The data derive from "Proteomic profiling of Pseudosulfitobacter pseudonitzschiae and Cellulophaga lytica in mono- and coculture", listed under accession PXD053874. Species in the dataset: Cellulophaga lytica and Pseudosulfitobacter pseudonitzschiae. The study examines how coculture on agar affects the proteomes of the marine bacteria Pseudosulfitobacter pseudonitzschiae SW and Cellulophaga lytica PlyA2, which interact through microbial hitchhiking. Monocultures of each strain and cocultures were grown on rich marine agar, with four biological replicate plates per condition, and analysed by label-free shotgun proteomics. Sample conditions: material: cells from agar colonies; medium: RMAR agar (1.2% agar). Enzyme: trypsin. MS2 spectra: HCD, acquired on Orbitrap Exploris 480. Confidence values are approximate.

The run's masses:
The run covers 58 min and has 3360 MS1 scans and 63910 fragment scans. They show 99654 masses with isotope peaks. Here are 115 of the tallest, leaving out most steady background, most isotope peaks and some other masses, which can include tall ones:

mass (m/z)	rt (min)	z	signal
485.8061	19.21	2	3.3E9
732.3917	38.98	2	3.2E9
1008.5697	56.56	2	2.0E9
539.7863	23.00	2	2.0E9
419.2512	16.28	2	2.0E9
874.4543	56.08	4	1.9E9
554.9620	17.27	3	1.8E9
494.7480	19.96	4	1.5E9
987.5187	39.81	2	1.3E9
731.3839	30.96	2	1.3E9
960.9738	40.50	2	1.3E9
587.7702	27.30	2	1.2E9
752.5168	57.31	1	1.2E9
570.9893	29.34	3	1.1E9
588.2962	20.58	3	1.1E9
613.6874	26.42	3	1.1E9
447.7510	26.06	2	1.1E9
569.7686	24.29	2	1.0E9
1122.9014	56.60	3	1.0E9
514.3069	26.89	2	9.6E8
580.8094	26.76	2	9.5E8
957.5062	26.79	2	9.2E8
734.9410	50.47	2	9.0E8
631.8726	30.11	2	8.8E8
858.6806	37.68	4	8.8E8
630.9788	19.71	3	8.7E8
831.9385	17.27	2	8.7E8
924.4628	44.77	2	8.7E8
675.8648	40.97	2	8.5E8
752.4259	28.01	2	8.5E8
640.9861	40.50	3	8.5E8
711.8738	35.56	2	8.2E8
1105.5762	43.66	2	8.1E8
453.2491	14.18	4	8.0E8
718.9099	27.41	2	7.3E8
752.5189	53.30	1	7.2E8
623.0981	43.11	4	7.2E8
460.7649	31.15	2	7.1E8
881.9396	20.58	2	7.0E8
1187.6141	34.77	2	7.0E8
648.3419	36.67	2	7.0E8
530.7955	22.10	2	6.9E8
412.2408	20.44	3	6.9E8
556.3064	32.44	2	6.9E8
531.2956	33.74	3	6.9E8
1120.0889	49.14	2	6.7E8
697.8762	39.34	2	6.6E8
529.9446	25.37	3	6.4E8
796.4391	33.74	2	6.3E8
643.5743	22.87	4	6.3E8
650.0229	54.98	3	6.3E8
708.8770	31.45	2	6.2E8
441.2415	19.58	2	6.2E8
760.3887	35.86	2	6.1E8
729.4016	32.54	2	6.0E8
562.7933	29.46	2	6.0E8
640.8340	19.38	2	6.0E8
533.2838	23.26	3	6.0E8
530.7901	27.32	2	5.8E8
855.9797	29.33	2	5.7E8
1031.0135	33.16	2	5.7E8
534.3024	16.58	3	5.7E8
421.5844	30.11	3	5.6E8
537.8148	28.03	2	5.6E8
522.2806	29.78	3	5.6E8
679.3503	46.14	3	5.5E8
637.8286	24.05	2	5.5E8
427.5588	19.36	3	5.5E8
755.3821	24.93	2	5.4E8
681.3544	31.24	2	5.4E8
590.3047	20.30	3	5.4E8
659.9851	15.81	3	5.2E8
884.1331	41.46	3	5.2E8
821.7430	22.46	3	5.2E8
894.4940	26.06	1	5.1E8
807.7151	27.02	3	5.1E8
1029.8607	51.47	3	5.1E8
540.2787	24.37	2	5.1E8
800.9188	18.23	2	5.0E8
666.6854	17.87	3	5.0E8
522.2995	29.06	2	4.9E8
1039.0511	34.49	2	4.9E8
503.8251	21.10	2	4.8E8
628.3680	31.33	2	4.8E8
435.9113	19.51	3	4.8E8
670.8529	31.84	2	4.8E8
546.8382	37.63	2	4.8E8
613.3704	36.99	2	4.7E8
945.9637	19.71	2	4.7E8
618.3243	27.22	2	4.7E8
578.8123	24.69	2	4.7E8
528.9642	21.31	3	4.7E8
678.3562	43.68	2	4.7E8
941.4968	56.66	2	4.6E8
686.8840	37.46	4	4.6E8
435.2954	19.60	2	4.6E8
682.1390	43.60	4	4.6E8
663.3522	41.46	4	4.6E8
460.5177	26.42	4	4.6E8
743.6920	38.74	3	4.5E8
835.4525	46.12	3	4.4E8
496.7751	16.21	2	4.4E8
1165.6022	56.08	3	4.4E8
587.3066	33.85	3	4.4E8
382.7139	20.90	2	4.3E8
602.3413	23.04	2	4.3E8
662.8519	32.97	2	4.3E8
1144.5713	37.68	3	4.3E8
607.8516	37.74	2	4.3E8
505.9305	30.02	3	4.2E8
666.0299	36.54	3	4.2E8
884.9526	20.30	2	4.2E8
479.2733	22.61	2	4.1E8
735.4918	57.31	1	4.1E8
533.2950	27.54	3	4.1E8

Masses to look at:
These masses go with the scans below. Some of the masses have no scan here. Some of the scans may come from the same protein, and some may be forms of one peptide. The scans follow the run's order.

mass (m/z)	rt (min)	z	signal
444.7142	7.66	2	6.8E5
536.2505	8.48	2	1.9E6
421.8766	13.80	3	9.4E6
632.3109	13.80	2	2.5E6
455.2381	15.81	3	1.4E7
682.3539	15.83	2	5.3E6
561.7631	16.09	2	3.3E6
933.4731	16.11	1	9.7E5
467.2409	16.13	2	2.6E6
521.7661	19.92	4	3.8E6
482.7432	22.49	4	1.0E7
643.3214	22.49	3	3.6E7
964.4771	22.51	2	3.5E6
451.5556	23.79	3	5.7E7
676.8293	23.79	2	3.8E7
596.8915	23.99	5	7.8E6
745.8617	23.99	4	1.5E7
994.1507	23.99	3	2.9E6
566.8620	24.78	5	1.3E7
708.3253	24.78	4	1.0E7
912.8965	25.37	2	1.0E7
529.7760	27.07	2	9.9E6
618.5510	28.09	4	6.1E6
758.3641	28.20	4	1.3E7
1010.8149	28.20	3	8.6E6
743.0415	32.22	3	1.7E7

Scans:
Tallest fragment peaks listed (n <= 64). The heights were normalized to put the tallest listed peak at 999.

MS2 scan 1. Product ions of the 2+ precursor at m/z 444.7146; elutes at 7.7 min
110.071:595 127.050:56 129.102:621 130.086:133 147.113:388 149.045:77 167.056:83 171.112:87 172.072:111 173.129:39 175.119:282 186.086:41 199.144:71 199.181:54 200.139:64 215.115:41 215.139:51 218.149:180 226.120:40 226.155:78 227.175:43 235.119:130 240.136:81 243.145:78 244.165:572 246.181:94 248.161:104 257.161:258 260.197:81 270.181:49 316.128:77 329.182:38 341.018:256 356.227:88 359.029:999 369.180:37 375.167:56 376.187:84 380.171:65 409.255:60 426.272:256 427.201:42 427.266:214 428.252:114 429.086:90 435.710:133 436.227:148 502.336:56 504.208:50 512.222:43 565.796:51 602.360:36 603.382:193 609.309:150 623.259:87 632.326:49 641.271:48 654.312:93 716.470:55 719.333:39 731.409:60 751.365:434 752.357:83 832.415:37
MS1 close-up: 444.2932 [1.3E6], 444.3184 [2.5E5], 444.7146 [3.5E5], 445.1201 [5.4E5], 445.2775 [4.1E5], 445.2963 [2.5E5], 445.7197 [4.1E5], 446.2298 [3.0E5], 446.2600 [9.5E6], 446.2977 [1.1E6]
Candidate: HPYNETK
Assignment confidence: confident, 99%
Protein: Glucose-methanol-choline oxidoreductase (Celly_1667, F0RAT5)
Marked peaks: y1 +K = 147.11; y2 +T = 248.16; y5 +YNE = 654.31; y6 +P = 751.37; y6²⁺ = 376.19; b2 +HP = 235.12; b4 +YN = 512.22; b5 +E = 641.27; y1-H2O = 129.10; y1-NH3 = 130.09; b3-H2O = 380.17; b5-H2O = 623.26; p-H2O²⁺ = 435.71; internal-PYN = 375.17; internal-PYNE = 504.21; H immonium = 110.07

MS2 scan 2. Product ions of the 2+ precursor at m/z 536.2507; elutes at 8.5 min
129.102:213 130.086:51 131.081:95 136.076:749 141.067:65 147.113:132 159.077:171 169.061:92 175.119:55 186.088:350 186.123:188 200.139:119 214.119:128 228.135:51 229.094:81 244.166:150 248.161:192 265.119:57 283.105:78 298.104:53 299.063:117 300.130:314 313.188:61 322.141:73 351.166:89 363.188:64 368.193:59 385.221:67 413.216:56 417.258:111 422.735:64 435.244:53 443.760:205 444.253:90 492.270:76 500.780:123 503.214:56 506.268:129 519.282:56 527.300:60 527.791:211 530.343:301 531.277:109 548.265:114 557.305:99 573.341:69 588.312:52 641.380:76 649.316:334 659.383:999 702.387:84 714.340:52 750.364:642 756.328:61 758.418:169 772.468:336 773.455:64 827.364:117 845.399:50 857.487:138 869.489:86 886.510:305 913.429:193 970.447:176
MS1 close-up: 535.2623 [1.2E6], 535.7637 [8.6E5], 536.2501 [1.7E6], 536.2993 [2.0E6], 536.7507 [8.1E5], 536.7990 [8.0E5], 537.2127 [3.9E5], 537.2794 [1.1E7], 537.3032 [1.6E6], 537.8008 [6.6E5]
Candidate: TGYTTNADTK
Assignment confidence: confident, 99%
Protein: Glucose-methanol-choline oxidoreductase (Celly_1667, F0RAT5)
Marked peaks: y1 +K = 147.11; y2 +T = 248.16; y3 +D = 363.19; y5 +NA = 548.27; y6 +T = 649.32; y7 +T = 750.36; y8 +Y = 913.43; y9 +G = 970.45; b2 +TG = 159.08; b3 +Y = 322.14; y1-H2O = 129.10; y1-NH3 = 130.09; b2-H2O = 141.07; a2 = 131.08; Y immonium = 136.08
Apparently also in the isolation window: ANNIELNRK (2+, m/z 536.30): b2 = 186.09; b3 = 300.13; b4 = 413.22; y3 = 417.26; y4 = 530.34; y5 = 659.38; y6 = 772.47; y7 = 886.51

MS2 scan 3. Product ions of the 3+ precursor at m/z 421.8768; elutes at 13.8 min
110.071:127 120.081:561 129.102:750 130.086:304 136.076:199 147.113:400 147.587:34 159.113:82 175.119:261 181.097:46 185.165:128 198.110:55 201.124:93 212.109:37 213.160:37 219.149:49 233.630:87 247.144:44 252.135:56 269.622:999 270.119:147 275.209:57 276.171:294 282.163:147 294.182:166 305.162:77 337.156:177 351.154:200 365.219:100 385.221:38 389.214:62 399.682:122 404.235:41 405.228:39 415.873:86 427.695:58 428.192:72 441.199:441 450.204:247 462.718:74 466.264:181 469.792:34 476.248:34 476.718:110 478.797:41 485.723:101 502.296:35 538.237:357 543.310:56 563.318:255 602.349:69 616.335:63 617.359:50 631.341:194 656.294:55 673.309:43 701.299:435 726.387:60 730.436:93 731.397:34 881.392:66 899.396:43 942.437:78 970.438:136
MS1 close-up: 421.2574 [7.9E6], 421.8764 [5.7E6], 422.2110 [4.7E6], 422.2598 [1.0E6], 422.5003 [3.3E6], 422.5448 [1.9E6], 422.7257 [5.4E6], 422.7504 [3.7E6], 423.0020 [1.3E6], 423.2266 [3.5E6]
Candidate: HREDYPTAFK
Assignment confidence: confident, 99%
Protein: Glucose-methanol-choline oxidoreductase (Celly_1667, F0RAT5)
Marked peaks: y1 +K = 147.11; y2 +F = 294.18; y3 +A = 365.22; y4 +T = 466.26; y5 +P = 563.32; y5²⁺ = 282.16; y6 +Y = 726.39; b2²⁺ +HR = 147.59; b3²⁺ +E = 212.11; b4 +D = 538.24; b4²⁺ = 269.62; b5 +Y = 701.30; b5²⁺ = 351.15; b6²⁺ +P = 399.68; b7 +T = 899.40; b7²⁺ = 450.20; b8 +A = 970.44; b8²⁺ = 485.72; y1-H2O = 129.10; y1-NH3 = 130.09; y2-H2O = 276.17; b7-H2O = 881.39; b7-H2O²⁺ = 441.20; b8-H2O²⁺ = 476.72; a5 = 673.31; a8 = 942.44; p-H2O³⁺ = 415.87; H immonium = 110.07; F immonium = 120.08; Y immonium = 136.08

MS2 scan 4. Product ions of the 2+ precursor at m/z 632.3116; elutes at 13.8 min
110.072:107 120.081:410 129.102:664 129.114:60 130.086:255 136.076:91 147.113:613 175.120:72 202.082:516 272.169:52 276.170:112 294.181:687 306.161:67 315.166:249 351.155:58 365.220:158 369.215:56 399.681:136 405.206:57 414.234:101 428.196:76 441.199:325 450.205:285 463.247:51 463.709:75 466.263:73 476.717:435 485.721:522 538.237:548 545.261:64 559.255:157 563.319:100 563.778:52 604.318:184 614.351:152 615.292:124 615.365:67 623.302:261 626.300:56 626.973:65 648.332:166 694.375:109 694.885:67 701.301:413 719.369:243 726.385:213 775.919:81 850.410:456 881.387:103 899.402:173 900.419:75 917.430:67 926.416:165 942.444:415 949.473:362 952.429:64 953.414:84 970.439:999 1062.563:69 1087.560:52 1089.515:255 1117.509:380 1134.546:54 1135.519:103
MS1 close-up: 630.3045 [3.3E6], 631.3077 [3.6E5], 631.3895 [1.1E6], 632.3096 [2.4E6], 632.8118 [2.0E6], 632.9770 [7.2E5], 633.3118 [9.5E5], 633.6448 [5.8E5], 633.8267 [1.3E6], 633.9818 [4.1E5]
Same neutral mass as scan 3, at another charge and at about the same time. Shared peaks include that scan's b8, b8²⁺, y1, y2, y3, y4, y5 and y6.
Candidate: HREDYPTAFK
Assignment confidence: likely, 80%
Runners-up: HERDYPTAFK, unlikely, 20%
The order of two neighbouring residues is in doubt.
Protein: Glucose-methanol-choline oxidoreductase (Celly_1667, F0RAT5), if the peptide is right
Marked peaks under the best match: y1 +K = 147.11; y2 +F = 294.18; y3 +A = 365.22; y4 +T = 466.26; y5 +P = 563.32; y6 +Y = 726.39; y9²⁺ +RED = 563.78; b4 = 538.24; b5 +Y = 701.30; b5²⁺ = 351.16; b6²⁺ +P = 399.68; b7 +T = 899.40; b7²⁺ = 450.21; b8 +A = 970.44; b8²⁺ = 485.72; b9 +F = 1117.51; b9²⁺ = 559.26; y1-H2O = 129.10; y1-NH3 = 130.09; y2-H2O = 276.17; b3-H2O = 405.21; b7-H2O = 881.39; b7-H2O²⁺ = 441.20; b8-H2O = 952.43; b8-NH3 = 953.41; b8-H2O²⁺ = 476.72; a8 = 942.44; a9 = 1089.52; p-H2O²⁺ = 623.30; H immonium = 110.07; F immonium = 120.08; R immonium = 129.11; Y immonium = 136.08
Apparently also in the isolation window: SNIVMAGQTGTGK (2+, m/z 632.32): b2 = 202.08; b3 = 315.17; b4 = 414.23; y7 = 648.33; y8 = 719.37; y9 = 850.41; y10 = 949.47; y11 = 1062.56

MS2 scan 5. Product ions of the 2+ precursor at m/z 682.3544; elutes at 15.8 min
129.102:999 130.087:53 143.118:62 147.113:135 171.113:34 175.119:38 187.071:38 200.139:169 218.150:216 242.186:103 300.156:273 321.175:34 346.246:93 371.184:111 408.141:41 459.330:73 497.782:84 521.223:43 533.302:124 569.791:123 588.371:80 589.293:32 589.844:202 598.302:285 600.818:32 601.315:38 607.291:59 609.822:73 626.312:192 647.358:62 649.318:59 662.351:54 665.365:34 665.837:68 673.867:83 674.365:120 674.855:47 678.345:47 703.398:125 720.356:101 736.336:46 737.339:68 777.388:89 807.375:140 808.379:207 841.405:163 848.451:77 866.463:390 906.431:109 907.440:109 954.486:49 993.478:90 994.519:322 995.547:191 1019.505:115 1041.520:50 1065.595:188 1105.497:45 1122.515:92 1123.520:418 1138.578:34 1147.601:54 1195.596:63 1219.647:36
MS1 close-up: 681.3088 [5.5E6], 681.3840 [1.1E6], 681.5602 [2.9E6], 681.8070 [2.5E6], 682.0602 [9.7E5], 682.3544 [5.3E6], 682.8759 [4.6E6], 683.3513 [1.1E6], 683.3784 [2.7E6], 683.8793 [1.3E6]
Candidate: LKESVAENFNGR
Assignment confidence: probable, 90%
Protein: Glucose-methanol-choline oxidoreductase (Celly_1667, F0RAT5)
Marked peaks: y1 +R = 175.12; y5 = 607.29; y6 +E = 736.34; y7 +A = 807.38; y9 +SV = 993.48; y10 +E = 1122.52; b2 +LK = 242.19; y10-NH3 = 1105.50

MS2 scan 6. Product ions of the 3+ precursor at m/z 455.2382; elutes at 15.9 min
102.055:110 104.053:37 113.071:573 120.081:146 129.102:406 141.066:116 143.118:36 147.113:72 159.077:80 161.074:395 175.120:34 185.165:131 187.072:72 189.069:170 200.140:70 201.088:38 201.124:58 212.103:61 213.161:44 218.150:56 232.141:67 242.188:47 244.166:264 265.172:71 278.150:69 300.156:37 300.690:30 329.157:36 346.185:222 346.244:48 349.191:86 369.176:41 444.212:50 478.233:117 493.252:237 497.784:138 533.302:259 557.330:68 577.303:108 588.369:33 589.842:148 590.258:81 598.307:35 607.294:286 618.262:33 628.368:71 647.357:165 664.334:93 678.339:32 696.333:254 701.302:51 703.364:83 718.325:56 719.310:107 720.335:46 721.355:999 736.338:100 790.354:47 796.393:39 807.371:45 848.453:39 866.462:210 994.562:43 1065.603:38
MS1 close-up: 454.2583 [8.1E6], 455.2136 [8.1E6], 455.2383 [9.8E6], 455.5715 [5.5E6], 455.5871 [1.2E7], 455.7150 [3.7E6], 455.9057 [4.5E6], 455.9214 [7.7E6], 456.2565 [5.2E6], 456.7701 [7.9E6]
The same neutral mass as scan 5, at another charge and at about the same time. Recurring here: that scan's b2, y1, y5, y6 and y7.
Candidate: LKESVAENFNGR
Assignment confidence: confident, 99%
Protein: Glucose-methanol-choline oxidoreductase (Celly_1667, F0RAT5)
Marked peaks: y1 +R = 175.12; y2 +G = 232.14; y3 +N = 346.19; y4 +F = 493.25; y5 +N = 607.29; y6 +E = 736.34; y7 +A = 807.37; b2 +LK = 242.19; b5 +ESV = 557.33; b6 +A = 628.37; y3-NH3 = 329.16; y6-H2O = 718.33; y6-NH3 = 719.31; y7-NH3 = 790.35; E immonium = 102.06; F immonium = 120.08
Apparently also in the isolation window: ADIAKYDELKAK (3+, m/z 455.59): y1 = 147.11; b2 = 187.07; y2 = 218.15; b3 = 300.16; y3 = 346.24; y5 = 588.37; y7 = 866.46; y8 = 994.56

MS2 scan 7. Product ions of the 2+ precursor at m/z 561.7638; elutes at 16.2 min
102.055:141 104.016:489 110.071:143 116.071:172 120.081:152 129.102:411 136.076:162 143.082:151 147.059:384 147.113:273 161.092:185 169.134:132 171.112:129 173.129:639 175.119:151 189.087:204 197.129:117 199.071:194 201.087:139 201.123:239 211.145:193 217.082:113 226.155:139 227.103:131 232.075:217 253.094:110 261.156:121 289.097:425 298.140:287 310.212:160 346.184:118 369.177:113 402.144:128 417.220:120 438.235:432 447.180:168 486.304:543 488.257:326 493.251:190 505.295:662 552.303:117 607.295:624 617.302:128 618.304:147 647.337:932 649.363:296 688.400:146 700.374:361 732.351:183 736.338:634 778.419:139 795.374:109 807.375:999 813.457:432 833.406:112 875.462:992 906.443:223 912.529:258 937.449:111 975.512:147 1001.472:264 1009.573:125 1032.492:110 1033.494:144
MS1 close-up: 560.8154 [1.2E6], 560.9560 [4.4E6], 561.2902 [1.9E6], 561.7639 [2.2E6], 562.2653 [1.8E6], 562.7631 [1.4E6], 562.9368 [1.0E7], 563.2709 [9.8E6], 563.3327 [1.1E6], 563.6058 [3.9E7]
Against scan 6, the neutral mass is about 241.18 Da lighter. The peaks in common include that scan's y1, y3, y4, y5, y6 and y7.
Candidate: ESVAENFNGR
Assignment confidence: confident, 99%
Protein: Glucose-methanol-choline oxidoreductase (Celly_1667, F0RAT5)
Marked peaks: y1 +R = 175.12; y3 +NG = 346.18; y4 +F = 493.25; y5 +N = 607.30; y6 +E = 736.34; y7 +A = 807.38; y8 +V = 906.44; b2 +ES = 217.08; b2-H2O = 199.07; b3-H2O = 298.14; b4-H2O = 369.18; a1 = 102.06; a2 = 189.09; F immonium = 120.08

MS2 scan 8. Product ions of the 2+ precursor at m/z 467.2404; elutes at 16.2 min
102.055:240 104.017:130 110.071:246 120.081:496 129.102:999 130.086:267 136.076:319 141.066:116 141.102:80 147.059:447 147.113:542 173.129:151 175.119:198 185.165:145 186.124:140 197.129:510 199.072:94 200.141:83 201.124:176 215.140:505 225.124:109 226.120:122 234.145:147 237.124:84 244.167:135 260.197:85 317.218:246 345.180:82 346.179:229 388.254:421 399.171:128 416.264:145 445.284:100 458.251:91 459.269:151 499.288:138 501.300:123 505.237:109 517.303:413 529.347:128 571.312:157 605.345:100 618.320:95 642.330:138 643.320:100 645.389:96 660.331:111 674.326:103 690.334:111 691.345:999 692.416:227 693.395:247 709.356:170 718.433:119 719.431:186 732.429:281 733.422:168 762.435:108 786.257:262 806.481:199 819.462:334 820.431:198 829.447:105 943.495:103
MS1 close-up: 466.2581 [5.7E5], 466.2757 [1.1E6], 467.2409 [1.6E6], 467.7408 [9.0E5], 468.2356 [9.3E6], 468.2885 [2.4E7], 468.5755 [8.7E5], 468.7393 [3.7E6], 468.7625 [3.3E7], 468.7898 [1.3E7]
Candidate: ELC[+71.0371]EAGLK
Assignment confidence: probable, 90%
Protein: Glucose-methanol-choline oxidoreductase (Celly_1667, F0RAT5)
Marked peaks: y1 +K = 147.11; y2 +L = 260.20; y3 +G = 317.22; y4 +A = 388.25; y5 +E = 517.30; y6 +C[+71.0371] = 691.35; y6²⁺ = 346.18; y1-H2O = 129.10; y1-NH3 = 130.09; y5-H2O = 499.29; b2-H2O = 225.12; b3-H2O = 399.17; a1 = 102.06; a2 = 215.14
Apparently also in the isolation window: IVDKNDNAIQLR (3+, m/z 466.93): y1 = 175.12; y3 = 416.26; y4 = 529.35; y7 = 829.45; y8 = 943.50

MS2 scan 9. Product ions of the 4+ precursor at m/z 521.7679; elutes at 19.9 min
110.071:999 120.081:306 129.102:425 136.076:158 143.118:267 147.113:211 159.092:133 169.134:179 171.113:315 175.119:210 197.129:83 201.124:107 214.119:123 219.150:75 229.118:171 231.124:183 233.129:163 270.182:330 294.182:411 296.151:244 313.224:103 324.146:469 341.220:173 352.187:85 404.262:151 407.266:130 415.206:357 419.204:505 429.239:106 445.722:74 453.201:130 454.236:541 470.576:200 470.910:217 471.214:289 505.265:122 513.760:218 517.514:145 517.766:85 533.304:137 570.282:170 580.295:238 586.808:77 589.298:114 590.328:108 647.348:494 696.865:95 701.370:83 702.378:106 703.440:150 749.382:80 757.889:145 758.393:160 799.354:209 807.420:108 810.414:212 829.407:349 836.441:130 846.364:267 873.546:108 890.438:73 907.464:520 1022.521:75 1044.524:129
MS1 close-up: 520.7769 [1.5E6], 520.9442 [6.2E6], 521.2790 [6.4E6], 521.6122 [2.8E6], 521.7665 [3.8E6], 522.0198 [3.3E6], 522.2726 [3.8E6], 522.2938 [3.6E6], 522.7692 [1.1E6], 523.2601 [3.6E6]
Candidate: HWFVNDLKHPYNETKR
Assignment confidence: confident, 99%
Protein: Glucose-methanol-choline oxidoreductase (Celly_1667, F0RAT5)
Marked peaks: y1 +R = 175.12; y3 +TK = 404.26; y4 +E = 533.30; y5 +N = 647.35; y6 +Y = 810.41; y7 +P = 907.46; y7²⁺ = 454.24; y8 +H = 1044.52; y9²⁺ +K = 586.81; y10³⁺ +L = 429.24; y12²⁺ +ND = 757.89; y13²⁺ +V = 807.42; b2 +HW = 324.15; b3 +F = 471.21; b4 +V = 570.28; b6 +ND = 799.35; b9²⁺ +LKH = 589.30; y7-NH3 = 890.44; y7-NH3²⁺ = 445.72; y8-H2O²⁺ = 513.76; y12-NH3²⁺ = 749.38; b3-H2O = 453.20; b8-H2O = 1022.52; b9-H2O²⁺ = 580.30; a2 = 296.15; p-NH3⁴⁺ = 517.51; internal-DL-CO = 201.12; internal-VN = 214.12; internal-DL = 229.12; H immonium = 110.07; F immonium = 120.08; Y immonium = 136.08; W immonium = 159.09; p-NH3⁴⁺ 13C = 517.77; y12²⁺ 13C = 758.39

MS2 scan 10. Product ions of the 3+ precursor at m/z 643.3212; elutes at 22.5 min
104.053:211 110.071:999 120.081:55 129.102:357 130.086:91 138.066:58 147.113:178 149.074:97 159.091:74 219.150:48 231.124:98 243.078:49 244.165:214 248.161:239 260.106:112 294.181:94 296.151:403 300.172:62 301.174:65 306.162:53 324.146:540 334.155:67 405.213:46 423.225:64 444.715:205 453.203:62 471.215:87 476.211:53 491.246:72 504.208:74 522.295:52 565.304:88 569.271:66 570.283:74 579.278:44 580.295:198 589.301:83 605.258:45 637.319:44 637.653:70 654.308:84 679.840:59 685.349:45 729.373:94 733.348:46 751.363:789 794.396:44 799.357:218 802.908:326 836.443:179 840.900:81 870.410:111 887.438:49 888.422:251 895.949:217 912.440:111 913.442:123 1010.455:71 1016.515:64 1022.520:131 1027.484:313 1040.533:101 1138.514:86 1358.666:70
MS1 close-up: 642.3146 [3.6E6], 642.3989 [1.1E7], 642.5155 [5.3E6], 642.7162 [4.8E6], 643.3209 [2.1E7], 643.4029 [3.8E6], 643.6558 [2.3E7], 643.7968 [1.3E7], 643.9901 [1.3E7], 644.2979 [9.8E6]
Relative to scan 9, this peptide measures about 156.10 Da lighter. The peaks in common include scan 9's b2, b3, b4, b6 and b9²⁺. Shifted by that mass: that scan's y3 to 248.16 (y2 here), y5 to 491.25 (y4 here), y6 to 654.31 (y5 here), y7 to 751.36 (y6 here), y8 to 888.42 (y7 here).
Candidate: HWFVNDLKHPYNETK
Assignment confidence: confident, 99%
Protein: Glucose-methanol-choline oxidoreductase (Celly_1667, F0RAT5)
Marked peaks: y1 +K = 147.11; y2 +T = 248.16; y4 +NE = 491.25; y5 +Y = 654.31; y6 +P = 751.36; y7 +H = 888.42; y7²⁺ = 444.72; y8 +K = 1016.52; y9²⁺ +L = 565.30; y11 +ND = 1358.67; y11²⁺ = 679.84; y12²⁺ +V = 729.37; y13²⁺ +F = 802.91; y14²⁺ +W = 895.95; b2 +HW = 324.15; b3 +F = 471.22; b4 +V = 570.28; b6 +ND = 799.36; b7 +L = 912.44; b8 +K = 1040.53; b9²⁺ +H = 589.30; b13²⁺ = 840.90; y1-H2O = 129.10; y1-NH3 = 130.09; y6-H2O = 733.35; y7-H2O = 870.41; y13-NH3²⁺ = 794.40; y14-NH3²⁺ = 887.44; b3-H2O = 453.20; b5-NH3²⁺ = 334.16; b8-H2O = 1022.52; b9-H2O²⁺ = 580.30; a2 = 296.15; p-H2O³⁺ = 637.32; internal-FVND = 476.21; internal-PYNE = 504.21; internal-PYNET = 605.26; H immonium = 110.07; F immonium = 120.08; W immonium = 159.09; p-H2O³⁺ 13C = 637.65
Apparently also in the isolation window: MQNNNYVEFK (2+, m/z 643.80): b2 = 260.11; y2 = 294.18; y3 = 423.23; y4 = 522.30; y7 = 913.44; y8 = 1027.48

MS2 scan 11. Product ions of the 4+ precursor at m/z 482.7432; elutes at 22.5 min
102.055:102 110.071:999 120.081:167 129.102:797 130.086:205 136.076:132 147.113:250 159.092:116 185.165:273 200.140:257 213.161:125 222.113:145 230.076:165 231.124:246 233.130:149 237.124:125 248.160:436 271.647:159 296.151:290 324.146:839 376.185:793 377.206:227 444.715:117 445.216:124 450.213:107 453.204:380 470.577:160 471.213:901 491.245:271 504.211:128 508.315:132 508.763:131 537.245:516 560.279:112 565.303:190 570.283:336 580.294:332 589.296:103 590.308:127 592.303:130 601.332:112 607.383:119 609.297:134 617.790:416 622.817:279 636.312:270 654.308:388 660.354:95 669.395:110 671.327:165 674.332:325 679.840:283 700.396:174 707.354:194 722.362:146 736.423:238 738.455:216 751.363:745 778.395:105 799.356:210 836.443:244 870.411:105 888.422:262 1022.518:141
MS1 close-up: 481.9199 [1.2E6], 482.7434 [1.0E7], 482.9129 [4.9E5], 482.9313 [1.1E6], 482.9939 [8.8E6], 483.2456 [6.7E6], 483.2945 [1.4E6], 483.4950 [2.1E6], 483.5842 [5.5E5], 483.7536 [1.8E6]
The same neutral mass as scan 10, in a different charge state and at about the same time. The peaks in common include scan 10's y2, y4, y5, y6, y7, y7²⁺, y9²⁺ and y11²⁺.
Candidate: HWFVNDLKHPYNETK
Assignment confidence: confident, 99%
Protein: Glucose-methanol-choline oxidoreductase (Celly_1667, F0RAT5)
Marked peaks: y1 +K = 147.11; y2 +T = 248.16; y3 +E = 377.21; y4 +N = 491.25; y5 +Y = 654.31; y6 +P = 751.36; y6²⁺ = 376.19; y7 +H = 888.42; y7²⁺ = 444.72; y8²⁺ +K = 508.76; y9²⁺ +L = 565.30; y10²⁺ +D = 622.82; y11²⁺ +N = 679.84; b2 +HW = 324.15; b3 +F = 471.21; b4 +V = 570.28; b6 +ND = 799.36; b9²⁺ +LKH = 589.30; y1-H2O = 129.10; y1-NH3 = 130.09; y4-H2O²⁺ = 237.12; y7-H2O = 870.41; y11-NH3²⁺ = 671.33; b3-H2O = 453.20; b8-H2O = 1022.52; b9-H2O²⁺ = 580.29; a2 = 296.15; internal-ND = 230.08; internal-PYNE = 504.21; E immonium = 102.06; H immonium = 110.07; F immonium = 120.08; Y immonium = 136.08; W immonium = 159.09; y7²⁺ 13C = 445.22

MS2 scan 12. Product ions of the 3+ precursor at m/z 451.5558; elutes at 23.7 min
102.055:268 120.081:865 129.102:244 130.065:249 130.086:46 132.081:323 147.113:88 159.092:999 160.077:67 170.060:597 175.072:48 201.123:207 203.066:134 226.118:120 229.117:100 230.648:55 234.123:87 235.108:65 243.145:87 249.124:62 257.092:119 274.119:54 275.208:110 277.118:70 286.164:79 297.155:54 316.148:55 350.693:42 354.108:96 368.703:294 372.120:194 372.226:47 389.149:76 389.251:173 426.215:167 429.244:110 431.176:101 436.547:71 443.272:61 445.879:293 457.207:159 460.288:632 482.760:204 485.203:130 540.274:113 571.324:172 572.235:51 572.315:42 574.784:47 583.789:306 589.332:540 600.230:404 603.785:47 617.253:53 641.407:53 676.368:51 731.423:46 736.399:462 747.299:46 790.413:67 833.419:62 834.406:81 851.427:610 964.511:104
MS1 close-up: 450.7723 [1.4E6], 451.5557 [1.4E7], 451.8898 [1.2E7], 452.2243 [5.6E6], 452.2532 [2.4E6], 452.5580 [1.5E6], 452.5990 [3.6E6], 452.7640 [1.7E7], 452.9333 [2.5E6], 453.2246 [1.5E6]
Candidate: WSDIDFEANKK
Assignment confidence: confident, 99%
Protein: Glucose-methanol-choline oxidoreductase (Celly_1667, F0RAT5)
Marked peaks: y1 +K = 147.11; y2 +K = 275.21; y3 +N = 389.25; y4 +A = 460.29; y4²⁺ = 230.65; y5 +E = 589.33; y6 +F = 736.40; y6²⁺ = 368.70; y7 +D = 851.43; y7²⁺ = 426.22; y8 +I = 964.51; y8²⁺ = 482.76; y9²⁺ +D = 540.27; y10²⁺ +S = 583.79; b2 +WS = 274.12; b3 +D = 389.15; b5 +ID = 617.25; y1-H2O = 129.10; y1-NH3 = 130.09; y3-NH3 = 372.23; y5-H2O = 571.32; y5-H2O²⁺ = 286.16; y7-H2O = 833.42; y7-NH3 = 834.41; y10-H2O²⁺ = 574.78; p-NH3³⁺ = 445.88; internal-SD-CO = 175.07; internal-DI-CO = 201.12; internal-SD = 203.07; internal-DI = 229.12; internal-NK = 243.15; internal-FE-CO = 249.12; internal-FE = 277.12; internal-SDID = 431.18; E immonium = 102.06; F immonium = 120.08; W immonium = 159.09

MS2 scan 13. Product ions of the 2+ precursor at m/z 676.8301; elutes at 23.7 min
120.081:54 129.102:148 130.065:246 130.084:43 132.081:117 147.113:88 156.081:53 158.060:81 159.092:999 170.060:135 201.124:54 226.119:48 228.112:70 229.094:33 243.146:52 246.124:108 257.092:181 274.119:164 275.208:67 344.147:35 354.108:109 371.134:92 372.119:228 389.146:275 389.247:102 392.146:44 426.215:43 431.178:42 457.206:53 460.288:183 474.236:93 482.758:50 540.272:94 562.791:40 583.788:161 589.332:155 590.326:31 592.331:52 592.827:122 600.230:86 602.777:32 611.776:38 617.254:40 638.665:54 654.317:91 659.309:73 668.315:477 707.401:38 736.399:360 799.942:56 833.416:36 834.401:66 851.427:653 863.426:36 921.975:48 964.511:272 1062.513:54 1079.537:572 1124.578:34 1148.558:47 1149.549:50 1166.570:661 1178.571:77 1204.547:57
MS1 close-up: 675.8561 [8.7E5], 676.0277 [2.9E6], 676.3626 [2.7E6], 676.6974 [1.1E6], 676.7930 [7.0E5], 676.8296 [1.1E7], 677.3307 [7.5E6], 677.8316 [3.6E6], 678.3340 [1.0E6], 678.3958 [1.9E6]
Same neutral mass as scan 12, at another charge and at about the same time. The peaks in common include that scan's y5, y6, y7, y7²⁺, y8, y8²⁺, y9²⁺ and y10²⁺.
Candidate: WSDIDFEANKK
Assignment confidence: confident, 99%
Protein: Glucose-methanol-choline oxidoreductase (Celly_1667, F0RAT5)
Marked peaks: y1 +K = 147.11; y2 +K = 275.21; y3 +N = 389.25; y4 +A = 460.29; y5 +E = 589.33; y6 +F = 736.40; y7 +D = 851.43; y7²⁺ = 426.22; y8 +I = 964.51; y8²⁺ = 482.76; y9 +D = 1079.54; y9²⁺ = 540.27; y10 +S = 1166.57; y10²⁺ = 583.79; b2 +WS = 274.12; b3 +D = 389.15; b5 +ID = 617.25; y1-H2O = 129.10; y1-NH3 = 130.08; y7-H2O = 833.42; y7-NH3 = 834.40; y9-NH3 = 1062.51; y10-H2O = 1148.56; y10-NH3 = 1149.55; b3-H2O = 371.13; a2 = 246.12; p-NH3²⁺ = 668.32; internal-NK = 243.15; internal-DID = 344.15; internal-DFE = 392.15; internal-SDID = 431.18; F immonium = 120.08; W immonium = 159.09

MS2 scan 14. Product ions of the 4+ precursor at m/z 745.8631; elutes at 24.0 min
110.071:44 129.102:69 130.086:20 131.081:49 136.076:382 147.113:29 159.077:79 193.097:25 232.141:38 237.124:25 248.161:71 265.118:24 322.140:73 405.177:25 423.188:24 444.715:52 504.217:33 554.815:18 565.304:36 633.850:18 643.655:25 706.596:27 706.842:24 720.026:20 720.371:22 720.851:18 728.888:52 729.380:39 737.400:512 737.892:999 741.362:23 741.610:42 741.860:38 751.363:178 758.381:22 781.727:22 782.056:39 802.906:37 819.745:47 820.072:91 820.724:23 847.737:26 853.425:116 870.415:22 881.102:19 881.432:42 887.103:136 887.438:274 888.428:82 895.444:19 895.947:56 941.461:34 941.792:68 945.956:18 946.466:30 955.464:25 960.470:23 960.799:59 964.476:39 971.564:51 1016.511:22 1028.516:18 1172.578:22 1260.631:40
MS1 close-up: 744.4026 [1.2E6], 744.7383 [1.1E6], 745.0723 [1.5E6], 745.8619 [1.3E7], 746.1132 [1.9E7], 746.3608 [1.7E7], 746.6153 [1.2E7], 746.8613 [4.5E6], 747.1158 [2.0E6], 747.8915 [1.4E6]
Against scan 11, the neutral mass is about 1052.48 Da heavier. Shared peaks include that scan's y1, y2, y6, y7, y7²⁺ and y9²⁺.
Candidate: TGYTTNADTKHWFVNDLKHPYNETK
Assignment confidence: confident, 99%
Protein: Glucose-methanol-choline oxidoreductase (Celly_1667, F0RAT5)
Marked peaks: y1 +K = 147.11; y2 +T = 248.16; y6 = 751.36; y7 +H = 888.43; y7²⁺ = 444.72; y8 +K = 1016.51; y9²⁺ +L = 565.30; y12²⁺ +VND = 729.38; y13²⁺ +F = 802.91; y14²⁺ +W = 895.95; y15²⁺ +H = 964.48; y16²⁺ +K = 1028.52; y19³⁺ +ADT = 781.73; y20³⁺ +N = 819.75; y21³⁺ +T = 853.43; y22³⁺ +T = 887.10; y23³⁺ +Y = 941.46; y24³⁺ +G = 960.47; b2 +TG = 159.08; b3 +Y = 322.14; b4 +T = 423.19; y1-H2O = 129.10; y1-NH3 = 130.09; y4-H2O²⁺ = 237.12; y7-H2O = 870.42; y12-H2O²⁺ = 720.37; y12-NH3²⁺ = 720.85; y14-NH3²⁺ = 887.44; y15-H2O²⁺ = 955.46; b4-H2O = 405.18; a2 = 131.08; p-H2O⁴⁺ = 741.36; p-NH3⁴⁺ = 741.61; internal-YT = 265.12; H immonium = 110.07; Y immonium = 136.08; p-NH3⁴⁺ 13C = 741.86; y19³⁺ 13C = 782.06; y20³⁺ 13C = 820.07; y23³⁺ 13C = 941.79; y24³⁺ 13C = 960.80

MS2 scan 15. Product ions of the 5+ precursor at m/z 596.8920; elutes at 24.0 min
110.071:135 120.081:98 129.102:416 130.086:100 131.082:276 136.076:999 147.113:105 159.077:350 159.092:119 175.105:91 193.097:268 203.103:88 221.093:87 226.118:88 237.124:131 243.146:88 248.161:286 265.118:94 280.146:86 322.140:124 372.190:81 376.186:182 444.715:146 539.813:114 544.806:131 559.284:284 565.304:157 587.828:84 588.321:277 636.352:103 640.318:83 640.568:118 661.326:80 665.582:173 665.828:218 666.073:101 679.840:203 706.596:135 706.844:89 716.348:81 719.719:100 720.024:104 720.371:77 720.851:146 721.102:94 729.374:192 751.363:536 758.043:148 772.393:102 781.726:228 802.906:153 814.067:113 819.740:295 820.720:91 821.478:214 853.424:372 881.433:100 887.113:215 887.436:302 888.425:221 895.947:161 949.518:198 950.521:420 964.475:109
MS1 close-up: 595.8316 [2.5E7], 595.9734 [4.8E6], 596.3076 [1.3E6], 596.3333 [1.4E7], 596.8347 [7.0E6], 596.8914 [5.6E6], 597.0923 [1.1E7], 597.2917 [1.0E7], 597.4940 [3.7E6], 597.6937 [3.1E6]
Same neutral mass as scan 14, in a different charge state and at about the same time. Shared peaks include scan 14's y9²⁺, y12²⁺, y13²⁺, y14²⁺, y15²⁺, y19³⁺, y20³⁺ and y21³⁺.
Candidate: TGYTTNADTKHWFVNDLKHPYNETK
Assignment confidence: confident, 99%
Protein: Glucose-methanol-choline oxidoreductase (Celly_1667, F0RAT5)
Marked peaks: y1 +K = 147.11; y2 +T = 248.16; y6 = 751.36; y6²⁺ = 376.19; y7 +H = 888.43; y7²⁺ = 444.72; y9²⁺ +LK = 565.30; y11²⁺ +ND = 679.84; y12²⁺ +V = 729.37; y13²⁺ +F = 802.91; y14²⁺ +W = 895.95; y15²⁺ +H = 964.48; y18³⁺ +DTK = 758.04; y19³⁺ +A = 781.73; y20³⁺ +N = 819.74; y21³⁺ +T = 853.42; b2 +TG = 159.08; b3 +Y = 322.14; y1-H2O = 129.10; y1-NH3 = 130.09; y4-H2O²⁺ = 237.12; y12-H2O²⁺ = 720.37; y14-NH3²⁺ = 887.44; a2 = 131.08; internal-GY-CO = 193.10; internal-TT = 203.10; internal-GY = 221.09; internal-YT = 265.12; H immonium = 110.07; F immonium = 120.08; Y immonium = 136.08; W immonium = 159.09

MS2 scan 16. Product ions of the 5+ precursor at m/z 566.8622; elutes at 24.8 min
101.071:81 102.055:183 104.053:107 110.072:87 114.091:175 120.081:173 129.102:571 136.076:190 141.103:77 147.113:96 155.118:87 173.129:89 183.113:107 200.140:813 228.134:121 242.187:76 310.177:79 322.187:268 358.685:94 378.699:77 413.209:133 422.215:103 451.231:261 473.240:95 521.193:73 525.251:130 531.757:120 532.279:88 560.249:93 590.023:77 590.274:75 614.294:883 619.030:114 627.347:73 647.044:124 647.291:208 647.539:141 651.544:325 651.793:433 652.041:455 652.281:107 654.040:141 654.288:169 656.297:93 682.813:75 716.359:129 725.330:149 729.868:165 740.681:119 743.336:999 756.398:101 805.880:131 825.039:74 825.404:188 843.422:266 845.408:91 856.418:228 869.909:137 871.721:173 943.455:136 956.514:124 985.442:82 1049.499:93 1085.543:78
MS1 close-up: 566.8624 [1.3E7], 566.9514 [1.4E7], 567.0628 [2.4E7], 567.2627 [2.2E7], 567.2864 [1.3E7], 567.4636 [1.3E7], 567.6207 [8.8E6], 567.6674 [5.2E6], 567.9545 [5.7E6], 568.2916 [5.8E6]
Candidate: NIMDHHLGC[+71.0371]GANGKFDGFEDKYYK
Assignment confidence: probable, 90%
Protein: Glucose-methanol-choline oxidoreductase (Celly_1667, F0RAT5)
Marked peaks: y1 +K = 147.11; y2 +Y = 310.18; y3 +Y = 473.24; y5 +DK = 716.36; y5²⁺ = 358.69; y6 +E = 845.41; y8 +GF = 1049.50; y8²⁺ = 525.25; y10²⁺ +FD = 656.30; y13²⁺ +NGK = 805.88; y15²⁺ +GA = 869.91; y17²⁺ +GC[+71.0371] = 985.44; y19³⁺ +HL = 740.68; b2 +NI = 228.13; y1-H2O = 129.10; y10-H2O²⁺ = 647.29; a2 = 200.14; internal-MDHH = 521.19; E immonium = 102.06; M immonium = 104.05; H immonium = 110.07; F immonium = 120.08; Y immonium = 136.08
Apparently also in the isolation window: LKQEQESLEYEFR (3+, m/z 566.95): b2 = 242.19; y2 = 322.19; y3 = 451.23; y4 = 614.29; b5 = 627.35; y5 = 743.34; b7 = 843.42; y6 = 856.42; y7 = 943.46; b9 = 1085.54

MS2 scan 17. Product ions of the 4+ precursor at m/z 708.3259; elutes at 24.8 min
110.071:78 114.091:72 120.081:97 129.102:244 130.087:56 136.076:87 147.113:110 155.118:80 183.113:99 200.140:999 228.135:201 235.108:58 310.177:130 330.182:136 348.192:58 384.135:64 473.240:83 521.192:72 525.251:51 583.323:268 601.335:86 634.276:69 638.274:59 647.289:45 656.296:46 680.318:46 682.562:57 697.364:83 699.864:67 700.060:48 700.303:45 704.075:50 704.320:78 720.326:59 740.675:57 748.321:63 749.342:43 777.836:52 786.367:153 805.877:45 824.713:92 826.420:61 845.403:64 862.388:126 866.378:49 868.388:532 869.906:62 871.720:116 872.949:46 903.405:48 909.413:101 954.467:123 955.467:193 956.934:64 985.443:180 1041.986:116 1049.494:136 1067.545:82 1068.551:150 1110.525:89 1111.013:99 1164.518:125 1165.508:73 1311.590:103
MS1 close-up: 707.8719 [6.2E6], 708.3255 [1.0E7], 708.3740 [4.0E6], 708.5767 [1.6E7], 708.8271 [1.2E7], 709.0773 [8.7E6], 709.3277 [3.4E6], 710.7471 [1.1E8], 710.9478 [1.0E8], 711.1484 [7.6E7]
Same neutral mass as scan 16, in a different charge state and at about the same time. Recurring here: scan 16's y6, y8, y8²⁺, y10²⁺, y13²⁺, y15²⁺, y17²⁺ and y19³⁺.
Candidate: NIMDHHLGC[+71.0371]GANGKFDGFEDKYYK
Assignment confidence: probable, 90%
Protein: Glucose-methanol-choline oxidoreductase (Celly_1667, F0RAT5)
Marked peaks: y1 +K = 147.11; y2 +Y = 310.18; y3 +Y = 473.24; y4 +K = 601.34; y6 +ED = 845.40; y8 +GF = 1049.49; y8²⁺ = 525.25; y9 +D = 1164.52; y10 +F = 1311.59; y10²⁺ = 656.30; y13²⁺ +NGK = 805.88; y15²⁺ +GA = 869.91; y16²⁺ +C[+71.0371] = 956.93; y17²⁺ +G = 985.44; y18²⁺ +L = 1041.99; y19²⁺ +H = 1110.53; y19³⁺ = 740.68; y20³⁺ +H = 786.37; y21³⁺ +D = 824.71; y22³⁺ +M = 868.39; b2 +NI = 228.14; b6 = 748.32; y1-H2O = 129.10; y1-NH3 = 130.09; y10-H2O²⁺ = 647.29; a2 = 200.14; a6 = 720.33; p-NH3⁴⁺ = 704.08; internal-MDH = 384.14; internal-MDHH = 521.19; H immonium = 110.07; F immonium = 120.08; Y immonium = 136.08; p-NH3⁴⁺ 13C = 704.32
Apparently also in the isolation window: FSIIEQNPPAGNK (2+, m/z 707.87): b2 = 235.11; b3 = 348.19; y6 = 583.32; y7 = 697.36; y9 = 954.47; y10 = 1067.55

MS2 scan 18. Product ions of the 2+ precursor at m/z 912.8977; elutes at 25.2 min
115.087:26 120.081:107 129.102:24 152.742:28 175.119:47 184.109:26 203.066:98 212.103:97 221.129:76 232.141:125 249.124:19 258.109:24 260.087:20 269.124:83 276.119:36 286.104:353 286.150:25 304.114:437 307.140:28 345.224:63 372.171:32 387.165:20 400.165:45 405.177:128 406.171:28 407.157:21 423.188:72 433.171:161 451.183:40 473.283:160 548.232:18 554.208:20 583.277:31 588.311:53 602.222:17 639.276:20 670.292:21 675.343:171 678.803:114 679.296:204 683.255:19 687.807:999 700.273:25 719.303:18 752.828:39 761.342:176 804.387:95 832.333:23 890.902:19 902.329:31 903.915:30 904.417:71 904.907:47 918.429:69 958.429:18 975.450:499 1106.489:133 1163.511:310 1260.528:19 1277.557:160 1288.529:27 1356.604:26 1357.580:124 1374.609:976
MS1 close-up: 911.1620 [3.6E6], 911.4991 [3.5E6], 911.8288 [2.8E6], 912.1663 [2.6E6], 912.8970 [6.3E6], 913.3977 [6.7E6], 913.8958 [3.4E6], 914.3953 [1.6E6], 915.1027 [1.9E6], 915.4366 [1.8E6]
Candidate: SDTFPNGMGNESDQLGR
Assignment confidence: confident, 99%
Protein: Glucose-methanol-choline oxidoreductase (Celly_1667, F0RAT5)
Marked peaks: y1 +R = 175.12; y2 +G = 232.14; y3 +L = 345.22; y4 +Q = 473.28; y5 +D = 588.31; y6 +S = 675.34; y7 +E = 804.39; y8 +N = 918.43; y9 +G = 975.45; y10 +M = 1106.49; y11 +G = 1163.51; y12 +N = 1277.56; y12²⁺ = 639.28; y13 +P = 1374.61; y13²⁺ = 687.81; y14²⁺ +F = 761.34; b2 +SD = 203.07; b3 +T = 304.11; b4 +F = 451.18; b5 +P = 548.23; b7 +NG = 719.30; y9-NH3 = 958.43; y12-NH3 = 1260.53; y13-H2O = 1356.60; y13-NH3 = 1357.58; y13-H2O²⁺ = 678.80; y13-NH3²⁺ = 679.30; y14-NH3²⁺ = 752.83; b3-H2O = 286.10; b4-H2O = 433.17; b8-H2O = 832.33; a3 = 276.12; a4 = 423.19; internal-PN-CO = 184.11; internal-PN = 212.10; internal-TF-CO = 221.13; internal-TF = 249.12; internal-PNG = 269.12; internal-PNGM = 400.17; F immonium = 120.08

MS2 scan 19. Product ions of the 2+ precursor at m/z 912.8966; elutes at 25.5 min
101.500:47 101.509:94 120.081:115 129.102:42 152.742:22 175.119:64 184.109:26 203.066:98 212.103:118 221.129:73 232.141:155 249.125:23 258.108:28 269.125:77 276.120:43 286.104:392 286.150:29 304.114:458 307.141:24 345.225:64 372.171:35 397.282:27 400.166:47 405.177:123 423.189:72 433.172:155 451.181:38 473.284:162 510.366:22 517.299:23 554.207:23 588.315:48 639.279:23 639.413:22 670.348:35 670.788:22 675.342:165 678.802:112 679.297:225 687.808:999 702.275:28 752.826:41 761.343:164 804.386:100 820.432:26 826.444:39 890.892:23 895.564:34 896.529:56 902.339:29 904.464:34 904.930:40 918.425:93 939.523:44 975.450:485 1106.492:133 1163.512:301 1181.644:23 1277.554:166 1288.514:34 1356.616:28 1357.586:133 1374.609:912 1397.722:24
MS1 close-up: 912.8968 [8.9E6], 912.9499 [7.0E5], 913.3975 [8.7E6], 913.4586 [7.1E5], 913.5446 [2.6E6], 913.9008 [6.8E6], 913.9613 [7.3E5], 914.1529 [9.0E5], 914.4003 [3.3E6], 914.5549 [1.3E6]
The same precursor as scan 18 and at about the same time. Recurring here: scan 18's y9, y10, y11, y12, y12²⁺, y13, y13²⁺ and y14²⁺.
Candidate: SDTFPNGMGNESDQLGR
Assignment confidence: confident, 99%
Protein: Glucose-methanol-choline oxidoreductase (Celly_1667, F0RAT5)
Marked peaks: y1 +R = 175.12; y2 +G = 232.14; y3 +L = 345.23; y4 +Q = 473.28; y5 +D = 588.32; y6 +S = 675.34; y7 +E = 804.39; y8 +N = 918.43; y9 +G = 975.45; y10 +M = 1106.49; y11 +G = 1163.51; y12 +N = 1277.55; y12²⁺ = 639.28; y13 +P = 1374.61; y13²⁺ = 687.81; y14²⁺ +F = 761.34; b2 +SD = 203.07; b3 +T = 304.11; b4 +F = 451.18; y13-NH3 = 1357.59; y13-H2O²⁺ = 678.80; y13-NH3²⁺ = 679.30; y14-NH3²⁺ = 752.83; b3-H2O = 286.10; b4-H2O = 433.17; b7-NH3 = 702.28; a3 = 276.12; a4 = 423.19; internal-PN-CO = 184.11; internal-PN = 212.10; internal-TF-CO = 221.13; internal-TF = 249.13; internal-PNG = 269.13; internal-PNGM = 400.17; F immonium = 120.08

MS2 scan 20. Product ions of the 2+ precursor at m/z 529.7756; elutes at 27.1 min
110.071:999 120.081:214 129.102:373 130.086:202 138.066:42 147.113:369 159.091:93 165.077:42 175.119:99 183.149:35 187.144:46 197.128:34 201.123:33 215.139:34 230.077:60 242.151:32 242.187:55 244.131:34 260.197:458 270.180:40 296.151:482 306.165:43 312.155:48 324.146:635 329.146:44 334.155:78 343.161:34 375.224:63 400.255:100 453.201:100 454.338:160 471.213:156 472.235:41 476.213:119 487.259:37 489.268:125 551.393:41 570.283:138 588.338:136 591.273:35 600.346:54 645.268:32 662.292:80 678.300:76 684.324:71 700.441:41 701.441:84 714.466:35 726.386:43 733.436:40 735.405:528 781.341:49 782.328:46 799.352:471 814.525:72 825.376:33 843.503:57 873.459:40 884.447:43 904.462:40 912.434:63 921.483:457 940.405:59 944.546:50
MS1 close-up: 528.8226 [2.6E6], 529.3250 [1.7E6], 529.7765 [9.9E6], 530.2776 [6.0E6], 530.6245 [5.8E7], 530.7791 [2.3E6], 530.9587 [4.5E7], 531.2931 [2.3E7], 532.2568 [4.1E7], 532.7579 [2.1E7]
Against scan 10, the neutral mass is about 869.41 Da lighter. Shared peaks include scan 10's b2, b3, b4, b6, b7 and y1. Shifted by that mass: that scan's y11 to 489.27 (y4 here).
Candidate: HWFVNDLK
Assignment confidence: confident, 99%
Protein: Glucose-methanol-choline oxidoreductase (Celly_1667, F0RAT5)
Marked peaks: y1 +K = 147.11; y2 +L = 260.20; y3 +D = 375.22; y4 +N = 489.27; y5 +V = 588.34; y6 +F = 735.41; y7 +W = 921.48; b2 +HW = 324.15; b3 +F = 471.21; b4 +V = 570.28; b5 +N = 684.32; b6 +D = 799.35; b7 +L = 912.43; y1-H2O = 129.10; y1-NH3 = 130.09; y7-NH3 = 904.46; b3-H2O = 453.20; b5-NH3²⁺ = 334.16; b6-H2O = 781.34; b6-NH3 = 782.33; a2 = 296.15; a7 = 884.45; internal-ND = 230.08; internal-VND = 329.15; internal-NDL = 343.16; internal-FVND = 476.21; H immonium = 110.07; F immonium = 120.08; W immonium = 159.09
Apparently also in the isolation window: KIIVPVDFSDQSNK (3+, m/z 530.62): b2 = 242.19; b4 = 454.34; b5 = 551.39; y5 = 591.27; y7 = 825.38; y8 = 940.41

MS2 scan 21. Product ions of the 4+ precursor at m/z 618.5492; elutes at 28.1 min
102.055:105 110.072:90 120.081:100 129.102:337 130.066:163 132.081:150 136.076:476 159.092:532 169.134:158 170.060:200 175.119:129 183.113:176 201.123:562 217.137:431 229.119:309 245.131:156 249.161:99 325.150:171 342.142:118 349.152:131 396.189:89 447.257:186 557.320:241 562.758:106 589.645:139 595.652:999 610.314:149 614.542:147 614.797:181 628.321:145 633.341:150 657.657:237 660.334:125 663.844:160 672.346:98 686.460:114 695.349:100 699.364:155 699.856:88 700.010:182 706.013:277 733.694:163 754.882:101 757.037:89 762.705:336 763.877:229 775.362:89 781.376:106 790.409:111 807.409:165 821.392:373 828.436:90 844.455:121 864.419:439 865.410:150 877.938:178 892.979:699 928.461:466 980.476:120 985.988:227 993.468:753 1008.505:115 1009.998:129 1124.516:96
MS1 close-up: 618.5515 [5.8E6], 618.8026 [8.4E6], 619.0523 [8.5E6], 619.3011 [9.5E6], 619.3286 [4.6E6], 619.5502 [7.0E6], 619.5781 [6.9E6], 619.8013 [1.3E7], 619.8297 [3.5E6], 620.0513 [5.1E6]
Candidate: WSDIDFEANKKDGHGVDWPVR
Assignment confidence: possible, 60%
Runners-up: none of these, possible, 40%
Protein: Glucose-methanol-choline oxidoreductase (Celly_1667, F0RAT5), if the peptide is right
Marked peaks: y1 +R = 175.12; y4 +WPV = 557.32; y5 +D = 672.35; y7 +GV = 828.44; E immonium = 102.06; H immonium = 110.07; F immonium = 120.08; W immonium = 159.09

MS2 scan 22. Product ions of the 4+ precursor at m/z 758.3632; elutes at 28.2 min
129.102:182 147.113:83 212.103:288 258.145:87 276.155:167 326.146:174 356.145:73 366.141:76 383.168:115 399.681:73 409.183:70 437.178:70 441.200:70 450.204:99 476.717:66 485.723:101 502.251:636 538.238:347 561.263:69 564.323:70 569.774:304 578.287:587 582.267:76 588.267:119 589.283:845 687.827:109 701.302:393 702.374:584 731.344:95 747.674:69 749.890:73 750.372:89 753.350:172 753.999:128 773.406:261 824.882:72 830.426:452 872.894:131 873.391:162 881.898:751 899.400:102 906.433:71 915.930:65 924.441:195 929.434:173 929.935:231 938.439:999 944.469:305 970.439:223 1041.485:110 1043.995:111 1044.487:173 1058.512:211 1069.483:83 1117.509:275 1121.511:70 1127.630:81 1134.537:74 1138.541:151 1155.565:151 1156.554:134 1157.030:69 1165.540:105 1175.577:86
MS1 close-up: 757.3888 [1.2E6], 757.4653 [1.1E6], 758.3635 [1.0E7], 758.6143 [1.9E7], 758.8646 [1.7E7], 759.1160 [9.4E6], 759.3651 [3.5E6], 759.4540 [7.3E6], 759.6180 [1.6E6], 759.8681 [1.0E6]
Compared with scan 3, the neutral mass is about 1766.82 Da heavier. The peaks in common include scan 3's b4, b5, b6²⁺, b7, b7²⁺, b8, b8²⁺ and y1.
Candidate: HREDYPTAFKESWDLPNNGAISPEEK
Assignment confidence: confident, 99%
Protein: Glucose-methanol-choline oxidoreductase (Celly_1667, F0RAT5)
Marked peaks: y1 +K = 147.11; y2 +E = 276.16; y4 +PE = 502.25; y5 +S = 589.28; y6 +I = 702.37; y7 +A = 773.41; y8 +G = 830.43; y9 +N = 944.47; y10 +N = 1058.51; y11 +P = 1155.57; y11²⁺ = 578.29; b4 = 538.24; b5 +Y = 701.30; b6²⁺ +P = 399.68; b7 +T = 899.40; b7²⁺ = 450.20; b8 +A = 970.44; b8²⁺ = 485.72; b9 +F = 1117.51; b11²⁺ +KE = 687.83; b12²⁺ +S = 731.34; b14²⁺ +WD = 881.90; b14³⁺ = 588.27; b15²⁺ +L = 938.44; b17²⁺ +PN = 1044.00; b19³⁺ +NG = 753.35; y1-H2O = 129.10; y2-H2O = 258.15; y10-NH3 = 1041.49; y11-NH3 = 1138.54; y11-NH3²⁺ = 569.77; b7-H2O²⁺ = 441.20; b8-H2O²⁺ = 476.72; b14-H2O²⁺ = 872.89; b14-NH3²⁺ = 873.39; b15-H2O²⁺ = 929.43; internal-PN = 212.10; internal-PNN = 326.15; internal-PEE = 356.15; internal-PNNG = 383.17; b15-H2O²⁺ 13C = 929.94

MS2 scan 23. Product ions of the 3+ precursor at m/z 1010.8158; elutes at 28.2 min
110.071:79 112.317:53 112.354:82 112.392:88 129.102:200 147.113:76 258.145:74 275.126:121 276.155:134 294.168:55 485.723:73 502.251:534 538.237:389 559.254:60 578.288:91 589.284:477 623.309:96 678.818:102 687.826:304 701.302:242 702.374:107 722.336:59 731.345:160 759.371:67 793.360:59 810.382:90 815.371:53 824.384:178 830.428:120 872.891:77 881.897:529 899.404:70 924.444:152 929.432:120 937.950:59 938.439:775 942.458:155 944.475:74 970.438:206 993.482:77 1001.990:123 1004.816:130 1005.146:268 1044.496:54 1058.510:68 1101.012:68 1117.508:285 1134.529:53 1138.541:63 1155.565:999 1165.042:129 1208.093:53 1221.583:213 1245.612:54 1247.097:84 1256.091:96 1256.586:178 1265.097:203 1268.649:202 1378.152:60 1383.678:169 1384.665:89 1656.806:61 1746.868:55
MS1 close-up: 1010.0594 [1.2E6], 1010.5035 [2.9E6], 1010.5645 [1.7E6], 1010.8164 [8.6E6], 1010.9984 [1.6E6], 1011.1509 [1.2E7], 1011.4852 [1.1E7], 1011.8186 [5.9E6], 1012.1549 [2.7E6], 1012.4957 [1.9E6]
The same neutral mass as scan 22, at another charge and at about the same time. Recurring here: that scan's y4, y5, y6, y8, y9, y10, y11 and y11²⁺.
Candidate: HREDYPTAFKESWDLPNNGAISPEEK
Assignment confidence: confident, 99%
Protein: Glucose-methanol-choline oxidoreductase (Celly_1667, F0RAT5)
Marked peaks: y1 +K = 147.11; y2 +E = 276.16; y4 +PE = 502.25; y5 +S = 589.28; y6 +I = 702.37; y8 +GA = 830.43; y9 +N = 944.48; y10 +N = 1058.51; y11 +P = 1155.57; y11²⁺ = 578.29; y12 +L = 1268.65; y13 +D = 1383.68; y15 +SW = 1656.81; y22²⁺ = 1247.10; b2 +HR = 294.17; b4 +ED = 538.24; b5 +Y = 701.30; b7 +PT = 899.40; b8 +A = 970.44; b8²⁺ = 485.72; b9 +F = 1117.51; b9²⁺ = 559.25; b10 +K = 1245.61; b10²⁺ = 623.31; b11²⁺ +E = 687.83; b12²⁺ +S = 731.35; b13²⁺ +W = 824.38; b14²⁺ +D = 881.90; b15²⁺ +L = 938.44; b18²⁺ +PNN = 1101.01; b20²⁺ +GA = 1165.04; b21²⁺ +I = 1221.58; b22²⁺ +S = 1265.10; b24²⁺ +PE = 1378.15; y1-H2O = 129.10; y2-H2O = 258.15; y11-NH3 = 1138.54; b11-H2O²⁺ = 678.82; b12-H2O²⁺ = 722.34; b13-H2O²⁺ = 815.37; b14-H2O²⁺ = 872.89; b15-H2O²⁺ = 929.43; b22-H2O²⁺ = 1256.09; b22-NH3²⁺ = 1256.59; p-H2O³⁺ = 1004.82; p-NH3³⁺ = 1005.15; H immonium = 110.07

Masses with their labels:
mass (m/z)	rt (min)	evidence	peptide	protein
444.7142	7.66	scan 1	HPYNETK	Glucose-methanol-choline oxidoreductase (F0RAT5)
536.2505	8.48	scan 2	TGYTTNADTK	Glucose-methanol-choline oxidoreductase (F0RAT5)
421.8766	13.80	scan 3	HREDYPTAFK	Glucose-methanol-choline oxidoreductase (F0RAT5)
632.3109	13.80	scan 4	HREDYPTAFK (uncertain)	Glucose-methanol-choline oxidoreductase (F0RAT5), if the peptide is right
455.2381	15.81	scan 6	LKESVAENFNGR	Glucose-methanol-choline oxidoreductase (F0RAT5)
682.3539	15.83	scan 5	LKESVAENFNGR	Glucose-methanol-choline oxidoreductase (F0RAT5)
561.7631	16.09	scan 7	ESVAENFNGR	Glucose-methanol-choline oxidoreductase (F0RAT5)
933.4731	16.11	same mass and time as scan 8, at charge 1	ELC[+71.0371]EAGLK	Glucose-methanol-choline oxidoreductase (F0RAT5)
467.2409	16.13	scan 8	ELC[+71.0371]EAGLK	Glucose-methanol-choline oxidoreductase (F0RAT5)
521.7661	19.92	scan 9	HWFVNDLKHPYNETKR	Glucose-methanol-choline oxidoreductase (F0RAT5)
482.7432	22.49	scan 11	HWFVNDLKHPYNETK	Glucose-methanol-choline oxidoreductase (F0RAT5)
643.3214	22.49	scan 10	HWFVNDLKHPYNETK	Glucose-methanol-choline oxidoreductase (F0RAT5)
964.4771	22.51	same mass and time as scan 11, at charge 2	HWFVNDLKHPYNETK	Glucose-methanol-choline oxidoreductase (F0RAT5)
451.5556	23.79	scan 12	WSDIDFEANKK	Glucose-methanol-choline oxidoreductase (F0RAT5)
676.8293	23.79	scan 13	WSDIDFEANKK	Glucose-methanol-choline oxidoreductase (F0RAT5)
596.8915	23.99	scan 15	TGYTTNADTKHWFVNDLKHPYNETK	Glucose-methanol-choline oxidoreductase (F0RAT5)
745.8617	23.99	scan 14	TGYTTNADTKHWFVNDLKHPYNETK	Glucose-methanol-choline oxidoreductase (F0RAT5)
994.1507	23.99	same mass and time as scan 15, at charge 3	TGYTTNADTKHWFVNDLKHPYNETK	Glucose-methanol-choline oxidoreductase (F0RAT5)
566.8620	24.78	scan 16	NIMDHHLGC[+71.0371]GANGKFDGFEDKYYK	Glucose-methanol-choline oxidoreductase (F0RAT5)
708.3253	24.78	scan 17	NIMDHHLGC[+71.0371]GANGKFDGFEDKYYK	Glucose-methanol-choline oxidoreductase (F0RAT5)
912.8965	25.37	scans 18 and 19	SDTFPNGMGNESDQLGR	Glucose-methanol-choline oxidoreductase (F0RAT5)
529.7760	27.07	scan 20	HWFVNDLK	Glucose-methanol-choline oxidoreductase (F0RAT5)
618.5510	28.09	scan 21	WSDIDFEANKKDGHGVDWPVR (uncertain)	Glucose-methanol-choline oxidoreductase (F0RAT5), if the peptide is right
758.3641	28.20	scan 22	HREDYPTAFKESWDLPNNGAISPEEK	Glucose-methanol-choline oxidoreductase (F0RAT5)
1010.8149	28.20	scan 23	HREDYPTAFKESWDLPNNGAISPEEK	Glucose-methanol-choline oxidoreductase (F0RAT5)
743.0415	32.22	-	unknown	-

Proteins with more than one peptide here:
- Scans 1, 2, 3, 5, 6, 7, 8, 9, 10, 11, 12, 13, 14, 15, 16, 17, 18, 19, 20, 22 and 23: 14 peptides of Glucose-methanol-choline oxidoreductase (Celly_1667, F0RAT5). These scans cover residues 30-37, 49-74, 83-108, 131-141, 196-207 and 322-362 of its 572 residues. Scans 4 and 21 may belong here too.